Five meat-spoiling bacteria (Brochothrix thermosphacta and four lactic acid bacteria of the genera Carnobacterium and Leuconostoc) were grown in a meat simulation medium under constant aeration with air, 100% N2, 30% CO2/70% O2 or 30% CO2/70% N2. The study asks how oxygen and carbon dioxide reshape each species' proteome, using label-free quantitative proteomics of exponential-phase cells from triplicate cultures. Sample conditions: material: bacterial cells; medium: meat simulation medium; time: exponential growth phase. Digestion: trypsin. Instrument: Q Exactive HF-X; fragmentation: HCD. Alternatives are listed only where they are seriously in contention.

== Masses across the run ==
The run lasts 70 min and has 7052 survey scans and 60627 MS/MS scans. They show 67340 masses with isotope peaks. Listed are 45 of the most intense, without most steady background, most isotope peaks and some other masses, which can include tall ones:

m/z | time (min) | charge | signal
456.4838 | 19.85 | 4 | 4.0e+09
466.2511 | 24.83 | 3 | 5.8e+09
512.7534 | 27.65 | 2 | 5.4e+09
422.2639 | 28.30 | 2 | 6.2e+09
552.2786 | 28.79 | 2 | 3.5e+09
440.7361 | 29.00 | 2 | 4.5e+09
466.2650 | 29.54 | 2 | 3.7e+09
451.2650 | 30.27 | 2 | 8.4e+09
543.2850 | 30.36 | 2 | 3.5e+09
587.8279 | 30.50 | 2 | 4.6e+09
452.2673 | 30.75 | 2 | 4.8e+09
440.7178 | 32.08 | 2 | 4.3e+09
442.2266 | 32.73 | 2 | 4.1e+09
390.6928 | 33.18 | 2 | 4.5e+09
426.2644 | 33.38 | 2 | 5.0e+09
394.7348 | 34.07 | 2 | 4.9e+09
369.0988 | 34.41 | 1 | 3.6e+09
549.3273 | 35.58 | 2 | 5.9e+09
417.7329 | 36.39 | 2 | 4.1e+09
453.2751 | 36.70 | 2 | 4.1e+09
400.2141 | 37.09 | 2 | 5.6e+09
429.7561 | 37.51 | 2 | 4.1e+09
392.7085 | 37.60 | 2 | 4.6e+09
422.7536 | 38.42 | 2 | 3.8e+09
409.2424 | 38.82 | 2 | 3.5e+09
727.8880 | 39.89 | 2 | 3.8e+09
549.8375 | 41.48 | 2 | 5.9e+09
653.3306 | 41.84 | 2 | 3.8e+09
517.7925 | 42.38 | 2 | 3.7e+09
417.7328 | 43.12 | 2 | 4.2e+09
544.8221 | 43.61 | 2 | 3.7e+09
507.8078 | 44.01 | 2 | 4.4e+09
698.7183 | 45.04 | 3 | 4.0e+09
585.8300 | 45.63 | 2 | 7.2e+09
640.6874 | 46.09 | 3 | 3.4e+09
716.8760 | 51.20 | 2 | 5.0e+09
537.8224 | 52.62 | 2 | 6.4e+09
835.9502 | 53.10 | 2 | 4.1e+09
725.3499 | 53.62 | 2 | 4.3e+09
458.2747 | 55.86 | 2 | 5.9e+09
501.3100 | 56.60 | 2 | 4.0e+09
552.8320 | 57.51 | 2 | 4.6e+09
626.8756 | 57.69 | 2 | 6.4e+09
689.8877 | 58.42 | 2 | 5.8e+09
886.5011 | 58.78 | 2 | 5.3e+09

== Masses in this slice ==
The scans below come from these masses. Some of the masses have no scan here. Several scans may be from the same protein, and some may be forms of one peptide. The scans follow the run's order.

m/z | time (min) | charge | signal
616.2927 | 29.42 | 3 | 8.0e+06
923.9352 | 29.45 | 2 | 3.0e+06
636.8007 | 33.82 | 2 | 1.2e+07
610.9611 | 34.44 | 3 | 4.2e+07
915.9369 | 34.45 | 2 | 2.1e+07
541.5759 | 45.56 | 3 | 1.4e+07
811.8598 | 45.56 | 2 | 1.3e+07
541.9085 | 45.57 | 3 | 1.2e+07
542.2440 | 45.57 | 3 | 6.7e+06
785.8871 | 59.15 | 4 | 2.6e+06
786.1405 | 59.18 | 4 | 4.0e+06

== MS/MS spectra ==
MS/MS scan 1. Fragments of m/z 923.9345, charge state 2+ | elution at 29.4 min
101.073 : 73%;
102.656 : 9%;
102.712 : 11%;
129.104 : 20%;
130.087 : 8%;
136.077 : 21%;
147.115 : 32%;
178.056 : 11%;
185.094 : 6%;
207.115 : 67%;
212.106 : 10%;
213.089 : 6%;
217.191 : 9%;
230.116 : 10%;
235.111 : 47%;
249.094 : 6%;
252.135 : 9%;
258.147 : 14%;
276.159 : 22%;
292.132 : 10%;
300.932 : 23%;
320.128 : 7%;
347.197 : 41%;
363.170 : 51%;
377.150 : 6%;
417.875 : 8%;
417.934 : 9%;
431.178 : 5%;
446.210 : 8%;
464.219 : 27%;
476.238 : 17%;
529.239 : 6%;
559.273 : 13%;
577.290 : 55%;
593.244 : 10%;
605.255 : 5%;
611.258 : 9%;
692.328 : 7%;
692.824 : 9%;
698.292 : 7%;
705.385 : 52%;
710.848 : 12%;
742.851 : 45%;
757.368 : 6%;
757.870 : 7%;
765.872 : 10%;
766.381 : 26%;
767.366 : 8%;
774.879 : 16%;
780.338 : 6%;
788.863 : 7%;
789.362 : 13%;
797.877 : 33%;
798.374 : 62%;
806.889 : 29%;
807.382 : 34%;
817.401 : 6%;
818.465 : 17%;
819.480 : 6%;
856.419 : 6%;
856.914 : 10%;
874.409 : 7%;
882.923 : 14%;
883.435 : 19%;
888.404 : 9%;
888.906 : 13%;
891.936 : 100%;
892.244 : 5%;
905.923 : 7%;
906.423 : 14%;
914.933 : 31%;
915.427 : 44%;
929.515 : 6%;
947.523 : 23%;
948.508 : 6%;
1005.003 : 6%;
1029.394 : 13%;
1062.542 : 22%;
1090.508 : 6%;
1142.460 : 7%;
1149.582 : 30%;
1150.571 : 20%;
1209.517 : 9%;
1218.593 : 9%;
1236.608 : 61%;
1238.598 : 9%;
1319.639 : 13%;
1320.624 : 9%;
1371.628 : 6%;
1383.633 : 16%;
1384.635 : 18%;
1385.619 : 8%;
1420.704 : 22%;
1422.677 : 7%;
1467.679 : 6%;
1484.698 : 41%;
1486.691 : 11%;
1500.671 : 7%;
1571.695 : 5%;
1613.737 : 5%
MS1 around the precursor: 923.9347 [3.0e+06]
Peptide candidates:
#1 AYQTM[+15.9949]SSDEIKTEAEK (prob. 0.99)
Peaks accounted for: 147.12 [y1], 276.16 [y2], 347.20 [y3], 476.24 [y4], 577.29 [y5], 705.39 [y6], 818.47 [y7], 947.52 [y8], 1062.54 [y9], 1149.58 [y10], 1236.61 [y11], 1383.63 [y12], 692.33 [y12++], 1484.70 [y13], 742.85 [y13++], 806.89 [y14++], 888.40 [y15++], 235.11 [b2], 363.17 [b3], 464.22 [b4], 611.26 [b5], 698.29 [b6], 1029.39 [b9], 1371.63 [b12], 1500.67 [b13], 1571.70 [b14], 129.10 [y1-H2O], 130.09 [y1-NH3], 258.15 [y2-H2O], 559.27 [y5-H2O], 929.52 [y8-H2O], 1218.59 [y11-H2O], 1319.64 [y12-CH4SO], 1420.70 [y13-CH4SO], 1467.68 [y13-NH3], 710.85 [y13-CH4SO++], 774.88 [y14-CH4SO++], 797.88 [y14-H2O++], 798.37 [y14-NH3++], 856.42 [y15-CH4SO++], 446.21 [b4-H2O], 593.24 [b5-H2O], 207.12 [a2], 891.94 [p-CH4SO++], 914.93 [p-H2O++], 915.43 [p-NH3++], 212.11 [int. QT-H2O], 230.12 [int. QT], 249.09 [int. TM[+15.9949]], 292.13 [int. YQ], 377.15 [int. QTM[+15.9949]], 101.07 [immonium Q], 136.08 [immonium Y], 692.82 [y12++ isotope], 856.91 [y15-CH4SO++ isotope], 888.91 [y15++ isotope], 1384.64 [y12 isotope]

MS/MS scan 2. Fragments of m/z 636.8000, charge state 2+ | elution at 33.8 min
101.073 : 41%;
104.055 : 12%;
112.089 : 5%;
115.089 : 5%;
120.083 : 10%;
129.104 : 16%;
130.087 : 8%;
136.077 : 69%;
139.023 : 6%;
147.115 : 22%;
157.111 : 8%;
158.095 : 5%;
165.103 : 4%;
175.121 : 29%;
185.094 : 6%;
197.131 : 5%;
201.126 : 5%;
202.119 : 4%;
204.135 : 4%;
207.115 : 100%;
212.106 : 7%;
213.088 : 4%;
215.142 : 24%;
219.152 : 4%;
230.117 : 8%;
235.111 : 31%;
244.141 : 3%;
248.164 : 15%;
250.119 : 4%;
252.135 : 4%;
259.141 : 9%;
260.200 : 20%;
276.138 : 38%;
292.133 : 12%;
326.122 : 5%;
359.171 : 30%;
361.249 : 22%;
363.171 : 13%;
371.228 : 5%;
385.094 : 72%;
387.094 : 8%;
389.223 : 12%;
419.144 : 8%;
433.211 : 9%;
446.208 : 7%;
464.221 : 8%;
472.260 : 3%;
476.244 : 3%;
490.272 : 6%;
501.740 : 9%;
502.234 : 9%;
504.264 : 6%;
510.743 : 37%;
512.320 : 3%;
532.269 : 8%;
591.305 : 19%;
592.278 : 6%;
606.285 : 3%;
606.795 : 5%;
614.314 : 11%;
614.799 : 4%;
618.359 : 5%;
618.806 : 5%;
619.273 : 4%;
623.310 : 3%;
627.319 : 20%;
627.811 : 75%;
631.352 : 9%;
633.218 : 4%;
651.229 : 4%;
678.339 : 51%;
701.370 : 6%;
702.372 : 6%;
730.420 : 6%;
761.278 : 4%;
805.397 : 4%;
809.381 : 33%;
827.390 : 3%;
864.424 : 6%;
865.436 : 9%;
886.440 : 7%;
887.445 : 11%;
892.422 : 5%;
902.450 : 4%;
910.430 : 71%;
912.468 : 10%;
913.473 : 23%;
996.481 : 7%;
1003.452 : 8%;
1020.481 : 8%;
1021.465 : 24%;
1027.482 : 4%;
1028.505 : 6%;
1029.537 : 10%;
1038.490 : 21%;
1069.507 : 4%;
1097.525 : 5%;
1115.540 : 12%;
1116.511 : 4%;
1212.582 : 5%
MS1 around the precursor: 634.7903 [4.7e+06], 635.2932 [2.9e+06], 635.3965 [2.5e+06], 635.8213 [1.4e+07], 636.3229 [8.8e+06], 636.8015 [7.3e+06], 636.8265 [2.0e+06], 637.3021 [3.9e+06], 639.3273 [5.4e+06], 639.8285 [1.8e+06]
Against scan 1, the neutral mass is about 574.27 Da lighter. The peaks in common include scan 1's b2, b3, b4 and y1. Shifted by that mass: that scan's y12 to 809.38 (y7 here), y13 to 910.43 (y8 here).
Peptide candidates:
#1 AYQTMSSDEIK (prob. 0.99)
Peaks accounted for: 147.12 [y1], 260.20 [y2], 591.31 [y5], 678.34 [y6], 809.38 [y7], 910.43 [y8], 1038.49 [y9], 235.11 [b2], 363.17 [b3], 464.22 [b4], 129.10 [y1-H2O], 130.09 [y1-NH3], 892.42 [y8-H2O], 1020.48 [y9-H2O], 1021.47 [y9-NH3], 510.74 [y9-H2O++], 592.28 [y10-H2O++], 446.21 [b4-H2O], 207.12 [a2], 202.12 [int. QT-CO], 212.11 [int. QT-H2O], 230.12 [int. QT], 292.13 [int. YQ], 419.14 [int. SSDE], 101.07 [immonium Q], 104.06 [immonium M], 136.08 [immonium Y]

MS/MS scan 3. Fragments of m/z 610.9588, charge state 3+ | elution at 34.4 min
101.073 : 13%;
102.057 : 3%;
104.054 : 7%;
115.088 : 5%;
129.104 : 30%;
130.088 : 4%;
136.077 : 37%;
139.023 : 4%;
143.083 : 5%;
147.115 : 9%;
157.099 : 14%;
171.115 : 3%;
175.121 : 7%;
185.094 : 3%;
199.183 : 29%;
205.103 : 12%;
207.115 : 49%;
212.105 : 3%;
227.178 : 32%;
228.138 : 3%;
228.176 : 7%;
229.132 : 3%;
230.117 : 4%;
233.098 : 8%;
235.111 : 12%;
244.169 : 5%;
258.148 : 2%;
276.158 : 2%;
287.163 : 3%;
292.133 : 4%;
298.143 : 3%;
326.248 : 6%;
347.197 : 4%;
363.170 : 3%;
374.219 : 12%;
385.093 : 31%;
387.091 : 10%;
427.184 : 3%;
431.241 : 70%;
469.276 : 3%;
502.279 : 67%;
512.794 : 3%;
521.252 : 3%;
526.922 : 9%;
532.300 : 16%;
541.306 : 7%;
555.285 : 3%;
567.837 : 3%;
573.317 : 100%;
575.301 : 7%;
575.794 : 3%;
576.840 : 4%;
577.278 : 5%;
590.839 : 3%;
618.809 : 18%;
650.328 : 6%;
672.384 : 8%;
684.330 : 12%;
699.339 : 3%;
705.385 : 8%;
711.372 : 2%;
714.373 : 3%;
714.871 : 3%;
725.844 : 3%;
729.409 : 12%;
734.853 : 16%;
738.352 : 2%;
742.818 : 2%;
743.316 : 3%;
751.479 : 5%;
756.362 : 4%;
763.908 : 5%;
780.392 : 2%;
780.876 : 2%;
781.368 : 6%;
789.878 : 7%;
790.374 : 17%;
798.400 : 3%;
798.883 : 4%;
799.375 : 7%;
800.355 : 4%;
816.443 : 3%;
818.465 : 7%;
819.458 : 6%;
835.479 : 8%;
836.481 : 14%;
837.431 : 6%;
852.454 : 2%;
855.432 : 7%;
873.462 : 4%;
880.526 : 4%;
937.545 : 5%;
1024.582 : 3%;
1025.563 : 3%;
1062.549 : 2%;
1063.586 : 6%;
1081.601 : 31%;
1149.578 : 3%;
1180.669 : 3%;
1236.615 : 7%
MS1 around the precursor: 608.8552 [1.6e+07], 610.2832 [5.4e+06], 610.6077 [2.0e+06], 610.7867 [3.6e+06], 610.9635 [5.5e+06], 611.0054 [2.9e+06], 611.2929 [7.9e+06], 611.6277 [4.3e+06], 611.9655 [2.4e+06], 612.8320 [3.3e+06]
Relative to scan 1, this peptide measures about 16.00 Da lighter. Shared peaks include that scan's y1, y2, y3, y6, y7, y9, y10 and y11. Shifted by that mass, divided by the ion's charge: scan 1's y12++ to 684.33, y13++ to 734.85, y14++ to 798.88.
Peptide candidates:
#1 AYQTMSSDEIKTEAEK (prob. 0.99)
Peaks accounted for: 147.12 [y1], 276.16 [y2], 347.20 [y3], 705.39 [y6], 818.47 [y7], 1062.55 [y9], 1149.58 [y10], 1236.62 [y11], 618.81 [y11++], 684.33 [y12++], 734.85 [y13++], 798.88 [y14++], 235.11 [b2], 363.17 [b3], 129.10 [y1-H2O], 130.09 [y1-NH3], 258.15 [y2-H2O], 725.84 [y13-H2O++], 789.88 [y14-H2O++], 790.37 [y14-NH3++], 207.12 [a2], 101.07 [immonium Q], 102.06 [immonium E], 104.05 [immonium M], 136.08 [immonium Y]

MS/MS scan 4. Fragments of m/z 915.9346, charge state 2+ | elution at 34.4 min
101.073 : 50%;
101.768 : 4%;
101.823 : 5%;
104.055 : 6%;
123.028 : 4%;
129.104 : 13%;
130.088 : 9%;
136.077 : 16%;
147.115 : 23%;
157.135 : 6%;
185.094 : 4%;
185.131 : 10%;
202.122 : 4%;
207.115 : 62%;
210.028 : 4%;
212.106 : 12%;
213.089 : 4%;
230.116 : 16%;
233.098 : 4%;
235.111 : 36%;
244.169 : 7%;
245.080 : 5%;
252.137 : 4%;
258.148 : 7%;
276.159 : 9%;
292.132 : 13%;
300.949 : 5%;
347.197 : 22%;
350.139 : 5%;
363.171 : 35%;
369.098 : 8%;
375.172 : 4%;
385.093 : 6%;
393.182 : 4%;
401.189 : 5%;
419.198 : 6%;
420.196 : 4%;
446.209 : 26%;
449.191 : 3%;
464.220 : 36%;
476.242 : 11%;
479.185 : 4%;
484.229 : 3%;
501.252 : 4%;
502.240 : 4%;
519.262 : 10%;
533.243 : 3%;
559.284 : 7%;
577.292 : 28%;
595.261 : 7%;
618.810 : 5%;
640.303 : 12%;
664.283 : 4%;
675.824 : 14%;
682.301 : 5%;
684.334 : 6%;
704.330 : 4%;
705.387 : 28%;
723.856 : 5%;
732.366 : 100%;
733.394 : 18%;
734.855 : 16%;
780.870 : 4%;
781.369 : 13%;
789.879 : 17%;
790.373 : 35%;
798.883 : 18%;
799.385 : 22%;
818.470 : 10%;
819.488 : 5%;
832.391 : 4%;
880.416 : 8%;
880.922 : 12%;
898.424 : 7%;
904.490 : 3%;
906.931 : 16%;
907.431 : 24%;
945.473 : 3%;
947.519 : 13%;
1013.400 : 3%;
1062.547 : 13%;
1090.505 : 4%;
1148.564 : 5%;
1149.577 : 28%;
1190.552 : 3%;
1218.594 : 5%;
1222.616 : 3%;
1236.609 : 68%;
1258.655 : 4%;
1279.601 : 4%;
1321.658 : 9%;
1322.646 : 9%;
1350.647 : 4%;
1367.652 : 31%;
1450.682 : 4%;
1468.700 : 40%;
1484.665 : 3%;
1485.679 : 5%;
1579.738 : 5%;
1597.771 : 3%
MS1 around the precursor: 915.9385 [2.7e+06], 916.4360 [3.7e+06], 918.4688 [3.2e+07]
Same neutral mass as scan 3, in a different charge state and at about the same time. Shared peaks include scan 3's y7, y9, y10, y11, y11++, y12++, y13++ and y14++.
Peptide candidates:
#1 AYQTMSSDEIKTEAEK (prob. 0.99)
Peaks accounted for: 147.12 [y1], 276.16 [y2], 347.20 [y3], 476.24 [y4], 577.29 [y5], 705.39 [y6], 818.47 [y7], 947.52 [y8], 1062.55 [y9], 1149.58 [y10], 1236.61 [y11], 618.81 [y11++], 1367.65 [y12], 684.33 [y12++], 1468.70 [y13], 734.86 [y13++], 798.88 [y14++], 880.42 [y15++], 235.11 [b2], 363.17 [b3], 464.22 [b4], 595.26 [b5], 682.30 [b6], 1013.40 [b9], 1484.67 [b13], 129.10 [y1-H2O], 130.09 [y1-NH3], 258.15 [y2-H2O], 559.28 [y5-H2O], 1218.59 [y11-H2O], 1450.68 [y13-H2O], 1579.74 [y14-NH3], 789.88 [y14-H2O++], 790.37 [y14-NH3++], 446.21 [b4-H2O], 664.28 [b6-H2O], 207.12 [a2], 906.93 [p-H2O++], 907.43 [p-NH3++], 202.12 [int. QT-CO], 212.11 [int. QT-H2O], 230.12 [int. QT], 233.10 [int. TM], 245.08 [int. DE], 292.13 [int. YQ], 375.17 [int. YQT-H2O], 393.18 [int. YQT], 101.07 [immonium Q], 104.06 [immonium M], 136.08 [immonium Y], 799.39 [y14++ isotope], 880.92 [y15++ isotope], 1485.68 [b13 isotope]

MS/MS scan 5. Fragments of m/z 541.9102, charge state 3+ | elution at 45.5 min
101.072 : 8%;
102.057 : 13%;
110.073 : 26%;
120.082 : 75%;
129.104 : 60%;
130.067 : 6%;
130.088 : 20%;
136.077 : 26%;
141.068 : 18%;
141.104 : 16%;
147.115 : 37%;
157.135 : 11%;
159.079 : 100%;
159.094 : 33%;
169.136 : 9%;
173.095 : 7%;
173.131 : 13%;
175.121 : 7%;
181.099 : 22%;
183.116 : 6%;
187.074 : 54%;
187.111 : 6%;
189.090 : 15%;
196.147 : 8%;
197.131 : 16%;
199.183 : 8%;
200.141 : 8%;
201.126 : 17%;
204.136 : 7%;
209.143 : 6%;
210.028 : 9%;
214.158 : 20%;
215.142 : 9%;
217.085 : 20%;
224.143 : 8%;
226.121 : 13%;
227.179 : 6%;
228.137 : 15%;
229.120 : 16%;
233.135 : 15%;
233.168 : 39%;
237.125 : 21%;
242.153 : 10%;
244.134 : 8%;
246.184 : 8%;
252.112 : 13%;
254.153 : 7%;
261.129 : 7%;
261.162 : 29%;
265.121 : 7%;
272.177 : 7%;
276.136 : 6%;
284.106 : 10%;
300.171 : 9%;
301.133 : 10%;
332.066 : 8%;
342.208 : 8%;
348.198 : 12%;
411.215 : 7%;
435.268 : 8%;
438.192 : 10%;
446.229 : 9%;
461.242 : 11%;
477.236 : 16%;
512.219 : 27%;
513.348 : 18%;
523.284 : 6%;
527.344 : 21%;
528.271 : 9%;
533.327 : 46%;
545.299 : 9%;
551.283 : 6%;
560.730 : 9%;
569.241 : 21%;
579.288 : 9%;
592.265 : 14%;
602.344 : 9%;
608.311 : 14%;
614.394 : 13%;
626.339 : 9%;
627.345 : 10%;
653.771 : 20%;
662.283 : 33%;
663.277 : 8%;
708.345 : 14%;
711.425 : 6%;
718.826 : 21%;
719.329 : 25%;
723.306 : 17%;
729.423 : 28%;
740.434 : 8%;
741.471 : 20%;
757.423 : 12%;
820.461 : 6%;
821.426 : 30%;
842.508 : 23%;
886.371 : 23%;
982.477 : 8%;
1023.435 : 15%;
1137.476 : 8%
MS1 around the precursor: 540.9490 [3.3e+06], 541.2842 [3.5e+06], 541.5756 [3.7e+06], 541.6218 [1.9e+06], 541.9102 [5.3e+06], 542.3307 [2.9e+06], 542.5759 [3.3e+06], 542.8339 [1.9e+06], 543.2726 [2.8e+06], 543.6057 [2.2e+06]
Peptide candidates:
#1 DALWNHYMDESNK isolated at M+1 (prob. 0.99)
Peaks accounted for: 147.12 [y1], 261.16 [y2], 477.24 [y4], 592.27 [y5], 723.31 [y6], 886.37 [y7], 1023.44 [y8], 512.22 [y8++], 1137.48 [y9], 569.24 [y9++], 662.28 [y10++], 718.83 [y11++], 187.07 [b2], 129.10 [y1-H2O], 130.09 [y1-NH3], 244.13 [y2-NH3], 560.73 [y9-NH3++], 653.77 [y10-NH3++], 719.33 [b6-H2O], 159.08 [a2], 438.19 [int. WNH], 551.28 [int. LWNH], 102.06 [immonium E], 110.07 [immonium H], 136.08 [immonium Y], 159.09 [immonium W]

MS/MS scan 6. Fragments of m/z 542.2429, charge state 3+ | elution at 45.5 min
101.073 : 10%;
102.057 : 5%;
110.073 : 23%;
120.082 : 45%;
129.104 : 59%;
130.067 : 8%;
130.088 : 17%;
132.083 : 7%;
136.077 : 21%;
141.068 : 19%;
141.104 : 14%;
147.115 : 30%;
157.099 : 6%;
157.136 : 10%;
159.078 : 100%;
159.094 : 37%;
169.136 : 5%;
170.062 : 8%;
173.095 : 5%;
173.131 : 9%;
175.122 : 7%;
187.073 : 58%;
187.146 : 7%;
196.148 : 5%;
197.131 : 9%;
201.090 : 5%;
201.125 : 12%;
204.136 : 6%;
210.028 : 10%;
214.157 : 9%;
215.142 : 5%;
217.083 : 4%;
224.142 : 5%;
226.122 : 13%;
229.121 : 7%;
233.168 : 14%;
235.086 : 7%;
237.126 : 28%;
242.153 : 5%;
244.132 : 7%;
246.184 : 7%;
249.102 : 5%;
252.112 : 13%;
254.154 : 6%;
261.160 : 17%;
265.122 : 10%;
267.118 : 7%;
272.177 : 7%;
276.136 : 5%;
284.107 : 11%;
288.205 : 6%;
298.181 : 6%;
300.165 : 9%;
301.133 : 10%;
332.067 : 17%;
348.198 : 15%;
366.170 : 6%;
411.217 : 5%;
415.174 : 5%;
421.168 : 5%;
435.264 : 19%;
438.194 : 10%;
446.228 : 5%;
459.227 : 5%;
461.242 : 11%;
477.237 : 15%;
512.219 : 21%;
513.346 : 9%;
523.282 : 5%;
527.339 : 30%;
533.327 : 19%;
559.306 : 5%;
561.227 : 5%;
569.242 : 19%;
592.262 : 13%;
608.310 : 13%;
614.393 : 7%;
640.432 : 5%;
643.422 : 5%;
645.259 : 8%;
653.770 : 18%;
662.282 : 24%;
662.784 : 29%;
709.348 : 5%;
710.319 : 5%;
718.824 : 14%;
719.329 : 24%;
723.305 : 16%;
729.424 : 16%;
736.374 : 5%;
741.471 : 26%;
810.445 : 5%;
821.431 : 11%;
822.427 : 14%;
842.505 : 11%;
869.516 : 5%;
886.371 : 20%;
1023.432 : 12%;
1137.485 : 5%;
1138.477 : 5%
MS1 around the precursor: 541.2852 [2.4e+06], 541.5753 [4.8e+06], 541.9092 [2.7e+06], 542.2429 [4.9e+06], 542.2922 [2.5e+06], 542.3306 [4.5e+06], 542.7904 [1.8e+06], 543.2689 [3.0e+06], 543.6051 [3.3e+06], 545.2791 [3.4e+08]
Peptide candidates:
#1 DALWNHYMDESNK isolated at M+2 (prob. 0.99)
Peaks accounted for: 147.12 [y1], 261.16 [y2], 477.24 [y4], 592.26 [y5], 723.31 [y6], 886.37 [y7], 1023.43 [y8], 512.22 [y8++], 1137.49 [y9], 569.24 [y9++], 662.28 [y10++], 718.82 [y11++], 187.07 [b2], 129.10 [y1-H2O], 130.09 [y1-NH3], 244.13 [y2-NH3], 459.23 [y4-H2O], 653.77 [y10-NH3++], 710.32 [y11-NH3++], 719.33 [b6-H2O], 159.08 [a2], 438.19 [int. WNH], 102.06 [immonium E], 110.07 [immonium H], 136.08 [immonium Y], 159.09 [immonium W], 662.78 [y10++ isotope]

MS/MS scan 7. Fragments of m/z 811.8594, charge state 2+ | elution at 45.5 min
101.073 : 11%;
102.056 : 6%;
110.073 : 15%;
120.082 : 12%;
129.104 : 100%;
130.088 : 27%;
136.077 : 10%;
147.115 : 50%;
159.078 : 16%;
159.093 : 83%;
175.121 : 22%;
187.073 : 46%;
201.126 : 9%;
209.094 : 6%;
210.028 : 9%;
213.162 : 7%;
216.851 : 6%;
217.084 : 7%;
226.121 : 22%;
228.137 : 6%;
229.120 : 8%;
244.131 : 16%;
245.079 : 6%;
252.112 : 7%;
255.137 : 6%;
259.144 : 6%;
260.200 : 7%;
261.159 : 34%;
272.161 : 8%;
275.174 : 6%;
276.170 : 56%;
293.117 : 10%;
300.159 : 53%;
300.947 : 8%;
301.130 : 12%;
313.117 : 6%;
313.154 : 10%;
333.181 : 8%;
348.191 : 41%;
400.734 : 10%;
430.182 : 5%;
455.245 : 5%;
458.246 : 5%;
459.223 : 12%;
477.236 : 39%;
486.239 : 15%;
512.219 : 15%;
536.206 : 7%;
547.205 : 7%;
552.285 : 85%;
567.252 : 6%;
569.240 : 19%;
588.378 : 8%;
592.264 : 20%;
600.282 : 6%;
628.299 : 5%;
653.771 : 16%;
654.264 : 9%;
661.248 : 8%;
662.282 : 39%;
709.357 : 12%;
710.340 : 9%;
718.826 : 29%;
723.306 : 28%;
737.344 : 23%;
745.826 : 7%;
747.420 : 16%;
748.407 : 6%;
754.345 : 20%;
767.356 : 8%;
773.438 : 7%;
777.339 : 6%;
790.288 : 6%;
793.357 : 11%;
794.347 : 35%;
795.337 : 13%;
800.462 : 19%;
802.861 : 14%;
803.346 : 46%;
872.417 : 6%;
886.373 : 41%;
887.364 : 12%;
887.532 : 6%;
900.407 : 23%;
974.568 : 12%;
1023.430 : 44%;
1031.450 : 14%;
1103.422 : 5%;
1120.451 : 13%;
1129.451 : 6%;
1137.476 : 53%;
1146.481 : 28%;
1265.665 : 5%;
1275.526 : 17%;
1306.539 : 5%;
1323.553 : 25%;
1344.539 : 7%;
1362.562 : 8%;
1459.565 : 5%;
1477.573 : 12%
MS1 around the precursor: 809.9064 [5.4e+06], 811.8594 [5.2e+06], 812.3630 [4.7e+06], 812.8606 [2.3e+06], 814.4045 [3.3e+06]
Peptide candidates:
#1 DALWNHYMDESNK (prob. 0.99)
Peaks accounted for: 147.12 [y1], 261.16 [y2], 348.19 [y3], 477.24 [y4], 592.26 [y5], 723.31 [y6], 886.37 [y7], 1023.43 [y8], 512.22 [y8++], 1137.48 [y9], 569.24 [y9++], 1323.55 [y10], 662.28 [y10++], 718.83 [y11++], 754.35 [y12++], 187.07 [b2], 300.16 [b3], 486.24 [b4], 600.28 [b5], 737.34 [b6], 900.41 [b7], 1031.45 [b8], 1146.48 [b9], 1275.53 [b10], 1362.56 [b11], 129.10 [y1-H2O], 130.09 [y1-NH3], 244.13 [y2-NH3], 459.22 [y4-H2O], 1120.45 [y9-NH3], 1306.54 [y10-NH3], 653.77 [y10-NH3++], 745.83 [y12-NH3++], 1129.45 [b9-NH3], 1344.54 [b11-H2O], 1459.57 [b12-NH3], 159.08 [a2], 272.16 [a3], 458.25 [a4], 872.42 [a7], 802.86 [p-H2O++], 803.35 [p-NH3++], 217.08 [int. ES], 245.08 [int. DE], 252.11 [int. NH], 301.13 [int. WN], 547.21 [int. HYMD], 102.06 [immonium E], 110.07 [immonium H], 136.08 [immonium Y], 159.09 [immonium W]

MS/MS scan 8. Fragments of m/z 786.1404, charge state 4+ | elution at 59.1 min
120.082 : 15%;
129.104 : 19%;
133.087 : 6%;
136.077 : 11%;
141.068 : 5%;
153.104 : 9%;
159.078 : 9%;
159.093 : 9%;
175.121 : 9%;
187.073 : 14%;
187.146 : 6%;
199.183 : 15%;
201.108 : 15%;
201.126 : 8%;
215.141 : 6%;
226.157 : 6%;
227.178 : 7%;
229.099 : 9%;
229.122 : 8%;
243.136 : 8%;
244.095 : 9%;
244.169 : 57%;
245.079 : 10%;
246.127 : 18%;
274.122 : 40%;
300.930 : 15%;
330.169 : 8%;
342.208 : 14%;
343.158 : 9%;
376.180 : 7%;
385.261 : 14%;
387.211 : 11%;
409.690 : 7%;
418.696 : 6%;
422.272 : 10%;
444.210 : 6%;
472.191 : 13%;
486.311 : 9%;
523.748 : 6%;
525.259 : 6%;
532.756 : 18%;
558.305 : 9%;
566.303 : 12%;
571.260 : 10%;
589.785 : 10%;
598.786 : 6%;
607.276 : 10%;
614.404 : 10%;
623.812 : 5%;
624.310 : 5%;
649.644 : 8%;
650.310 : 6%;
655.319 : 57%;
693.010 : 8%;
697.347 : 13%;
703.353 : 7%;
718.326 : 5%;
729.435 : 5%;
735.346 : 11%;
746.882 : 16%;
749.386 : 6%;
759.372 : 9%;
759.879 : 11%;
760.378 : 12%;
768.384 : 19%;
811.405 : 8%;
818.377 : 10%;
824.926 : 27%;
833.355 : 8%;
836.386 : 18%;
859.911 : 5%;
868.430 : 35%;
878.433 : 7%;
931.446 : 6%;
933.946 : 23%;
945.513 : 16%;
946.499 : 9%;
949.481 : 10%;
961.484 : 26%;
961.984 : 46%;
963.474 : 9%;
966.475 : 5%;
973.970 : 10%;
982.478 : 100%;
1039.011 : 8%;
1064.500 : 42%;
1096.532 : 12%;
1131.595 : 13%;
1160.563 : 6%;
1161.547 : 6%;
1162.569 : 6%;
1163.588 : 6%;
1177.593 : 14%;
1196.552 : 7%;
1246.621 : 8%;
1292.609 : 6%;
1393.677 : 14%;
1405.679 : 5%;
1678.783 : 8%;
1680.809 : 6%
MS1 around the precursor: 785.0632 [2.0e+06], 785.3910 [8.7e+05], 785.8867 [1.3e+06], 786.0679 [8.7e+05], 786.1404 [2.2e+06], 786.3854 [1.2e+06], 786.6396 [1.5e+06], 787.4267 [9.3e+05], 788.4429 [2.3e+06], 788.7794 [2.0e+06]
Peptide candidates:
#1 ADEKYQTLDLPMNEVFDWSEDKTPLR isolated at M+1 (prob. 0.99)
Peaks accounted for: 175.12 [y1], 385.26 [y3], 486.31 [y4], 614.40 [y5], 729.44 [y6], 945.51 [y8], 1131.60 [y9], 566.30 [y9++], 1246.62 [y10], 623.81 [y10++], 1393.68 [y11], 697.35 [y11++], 746.88 [y12++], 811.41 [y13++], 868.43 [y14++], 933.95 [y15++], 982.48 [y16++], 655.32 [y16+++], 1039.01 [y17++], 693.01 [y17+++], 1096.53 [y18++], 187.07 [b2], 444.21 [b4], 607.28 [b5], 735.35 [b6], 836.39 [b7], 418.70 [b7++], 949.48 [b8], 1064.50 [b9], 532.76 [b9++], 1177.59 [b10], 1405.68 [b12], 703.35 [b12++], 760.38 [b13++], 859.91 [y14-NH3++], 973.97 [y16-NH3++], 818.38 [b7-H2O], 409.69 [b7-H2O++], 931.45 [b8-H2O], 523.75 [b9-H2O++], 1160.56 [b10-NH3], 159.08 [a2], 187.15 [int. TL-CO], 201.13 [int. LD-CO], 215.14 [int. TL], 229.12 [int. LD], 244.10 [int. NE], 245.08 [int. DE], 246.13 [int. WS-CO], 274.12 [int. WS], 330.17 [int. TLD], 342.21 [int. LDL], 472.19 [int. PMNE], 571.26 [int. PMNEV], 718.33 [int. PMNEVF], 120.08 [immonium F], 136.08 [immonium Y], 159.09 [immonium W], 624.31 [y10++ isotope]

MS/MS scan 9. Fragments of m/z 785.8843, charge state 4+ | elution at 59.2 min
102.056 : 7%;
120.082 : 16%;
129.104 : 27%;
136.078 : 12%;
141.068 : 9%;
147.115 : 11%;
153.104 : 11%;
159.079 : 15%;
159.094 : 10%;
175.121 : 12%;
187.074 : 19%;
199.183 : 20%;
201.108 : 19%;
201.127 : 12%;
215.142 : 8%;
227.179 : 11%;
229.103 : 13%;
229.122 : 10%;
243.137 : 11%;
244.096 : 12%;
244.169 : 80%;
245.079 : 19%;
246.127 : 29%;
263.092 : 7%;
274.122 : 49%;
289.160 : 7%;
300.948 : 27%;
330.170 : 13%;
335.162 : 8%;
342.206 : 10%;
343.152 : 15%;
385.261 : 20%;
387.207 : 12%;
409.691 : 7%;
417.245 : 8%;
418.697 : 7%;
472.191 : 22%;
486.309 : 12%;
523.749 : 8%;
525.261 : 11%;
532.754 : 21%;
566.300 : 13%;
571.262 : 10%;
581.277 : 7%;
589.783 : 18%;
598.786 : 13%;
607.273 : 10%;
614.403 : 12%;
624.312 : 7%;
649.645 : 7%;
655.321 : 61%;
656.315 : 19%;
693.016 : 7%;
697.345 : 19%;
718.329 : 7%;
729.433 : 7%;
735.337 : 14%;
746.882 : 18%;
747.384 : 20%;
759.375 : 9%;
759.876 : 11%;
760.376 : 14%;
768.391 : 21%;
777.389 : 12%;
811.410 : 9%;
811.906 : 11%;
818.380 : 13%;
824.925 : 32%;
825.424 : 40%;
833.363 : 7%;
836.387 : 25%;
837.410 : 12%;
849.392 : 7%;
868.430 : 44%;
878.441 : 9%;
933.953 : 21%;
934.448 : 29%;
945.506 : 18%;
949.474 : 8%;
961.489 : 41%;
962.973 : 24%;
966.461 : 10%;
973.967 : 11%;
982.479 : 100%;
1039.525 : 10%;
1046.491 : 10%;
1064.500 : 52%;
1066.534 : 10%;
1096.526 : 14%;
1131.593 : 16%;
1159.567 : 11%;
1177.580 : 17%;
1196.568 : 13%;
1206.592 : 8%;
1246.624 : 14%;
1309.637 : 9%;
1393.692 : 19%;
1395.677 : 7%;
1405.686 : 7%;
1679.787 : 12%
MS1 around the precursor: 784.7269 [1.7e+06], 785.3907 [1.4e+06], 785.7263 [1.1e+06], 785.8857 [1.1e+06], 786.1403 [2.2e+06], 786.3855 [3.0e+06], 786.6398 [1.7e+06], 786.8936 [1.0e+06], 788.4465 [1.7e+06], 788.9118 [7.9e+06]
Peptide candidates:
#1 ADEKYQTLDLPMNEVFDWSEDKTPLR (prob. 0.99)
Peaks accounted for: 175.12 [y1], 385.26 [y3], 486.31 [y4], 614.40 [y5], 729.43 [y6], 945.51 [y8], 1131.59 [y9], 566.30 [y9++], 1246.62 [y10], 1393.69 [y11], 697.35 [y11++], 746.88 [y12++], 811.41 [y13++], 868.43 [y14++], 933.95 [y15++], 982.48 [y16++], 655.32 [y16+++], 693.02 [y17+++], 1096.53 [y18++], 187.07 [b2], 607.27 [b5], 735.34 [b6], 836.39 [b7], 418.70 [b7++], 949.47 [b8], 1064.50 [b9], 532.75 [b9++], 1177.58 [b10], 1405.69 [b12], 760.38 [b13++], 973.97 [y16-NH3++], 818.38 [b7-H2O], 409.69 [b7-H2O++], 1046.49 [b9-H2O], 523.75 [b9-H2O++], 1159.57 [b10-H2O], 159.08 [a2], 201.11 [int. PM-CO], 201.13 [int. LD-CO], 215.14 [int. TL], 229.10 [int. PM], 229.12 [int. LD], 244.10 [int. NE], 245.08 [int. DE], 246.13 [int. WS-CO], 274.12 [int. WS], 330.17 [int. TLD], 342.21 [int. LDL], 472.19 [int. PMNE], 571.26 [int. PMNEV], 718.33 [int. PMNEVF], 102.06 [immonium E], 120.08 [immonium F], 136.08 [immonium Y], 159.09 [immonium W], 747.38 [y12++ isotope], 811.91 [y13++ isotope], 934.45 [y15++ isotope]

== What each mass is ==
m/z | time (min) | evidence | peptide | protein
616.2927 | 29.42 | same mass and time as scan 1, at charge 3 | AYQTM[+15.9949]SSDEIKTEAEK | Uncharacterized protein (A0AB35FYG9)
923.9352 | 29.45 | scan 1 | AYQTM[+15.9949]SSDEIKTEAEK | Uncharacterized protein (A0AB35FYG9)
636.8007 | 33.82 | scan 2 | AYQTMSSDEIK | Uncharacterized protein (A0AB35FYG9)
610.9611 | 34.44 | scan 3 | AYQTMSSDEIKTEAEK | Uncharacterized protein (A0AB35FYG9)
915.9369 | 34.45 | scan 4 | AYQTMSSDEIKTEAEK | Uncharacterized protein (A0AB35FYG9)
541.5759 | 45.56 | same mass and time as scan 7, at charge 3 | DALWNHYMDESNK | Uncharacterized protein (A0AB35FYG9)
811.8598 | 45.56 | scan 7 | DALWNHYMDESNK | Uncharacterized protein (A0AB35FYG9)
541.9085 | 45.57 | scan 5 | DALWNHYMDESNK isolated at M+1 | Uncharacterized protein (A0AB35FYG9)
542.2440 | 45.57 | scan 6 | DALWNHYMDESNK isolated at M+2 | Uncharacterized protein (A0AB35FYG9)
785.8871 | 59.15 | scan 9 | ADEKYQTLDLPMNEVFDWSEDKTPLR | Uncharacterized protein (A0AB35FYG9)
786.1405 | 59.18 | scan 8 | ADEKYQTLDLPMNEVFDWSEDKTPLR isolated at M+1 | Uncharacterized protein (A0AB35FYG9)

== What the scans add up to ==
- Scans 1, 2, 3, 4, 5, 6, 7, 8 and 9: 4 peptides of Uncharacterized protein (KII88_02895, A0AB35FYG9). These scans cover residues 2-40 and 51-66 of its 69 residues.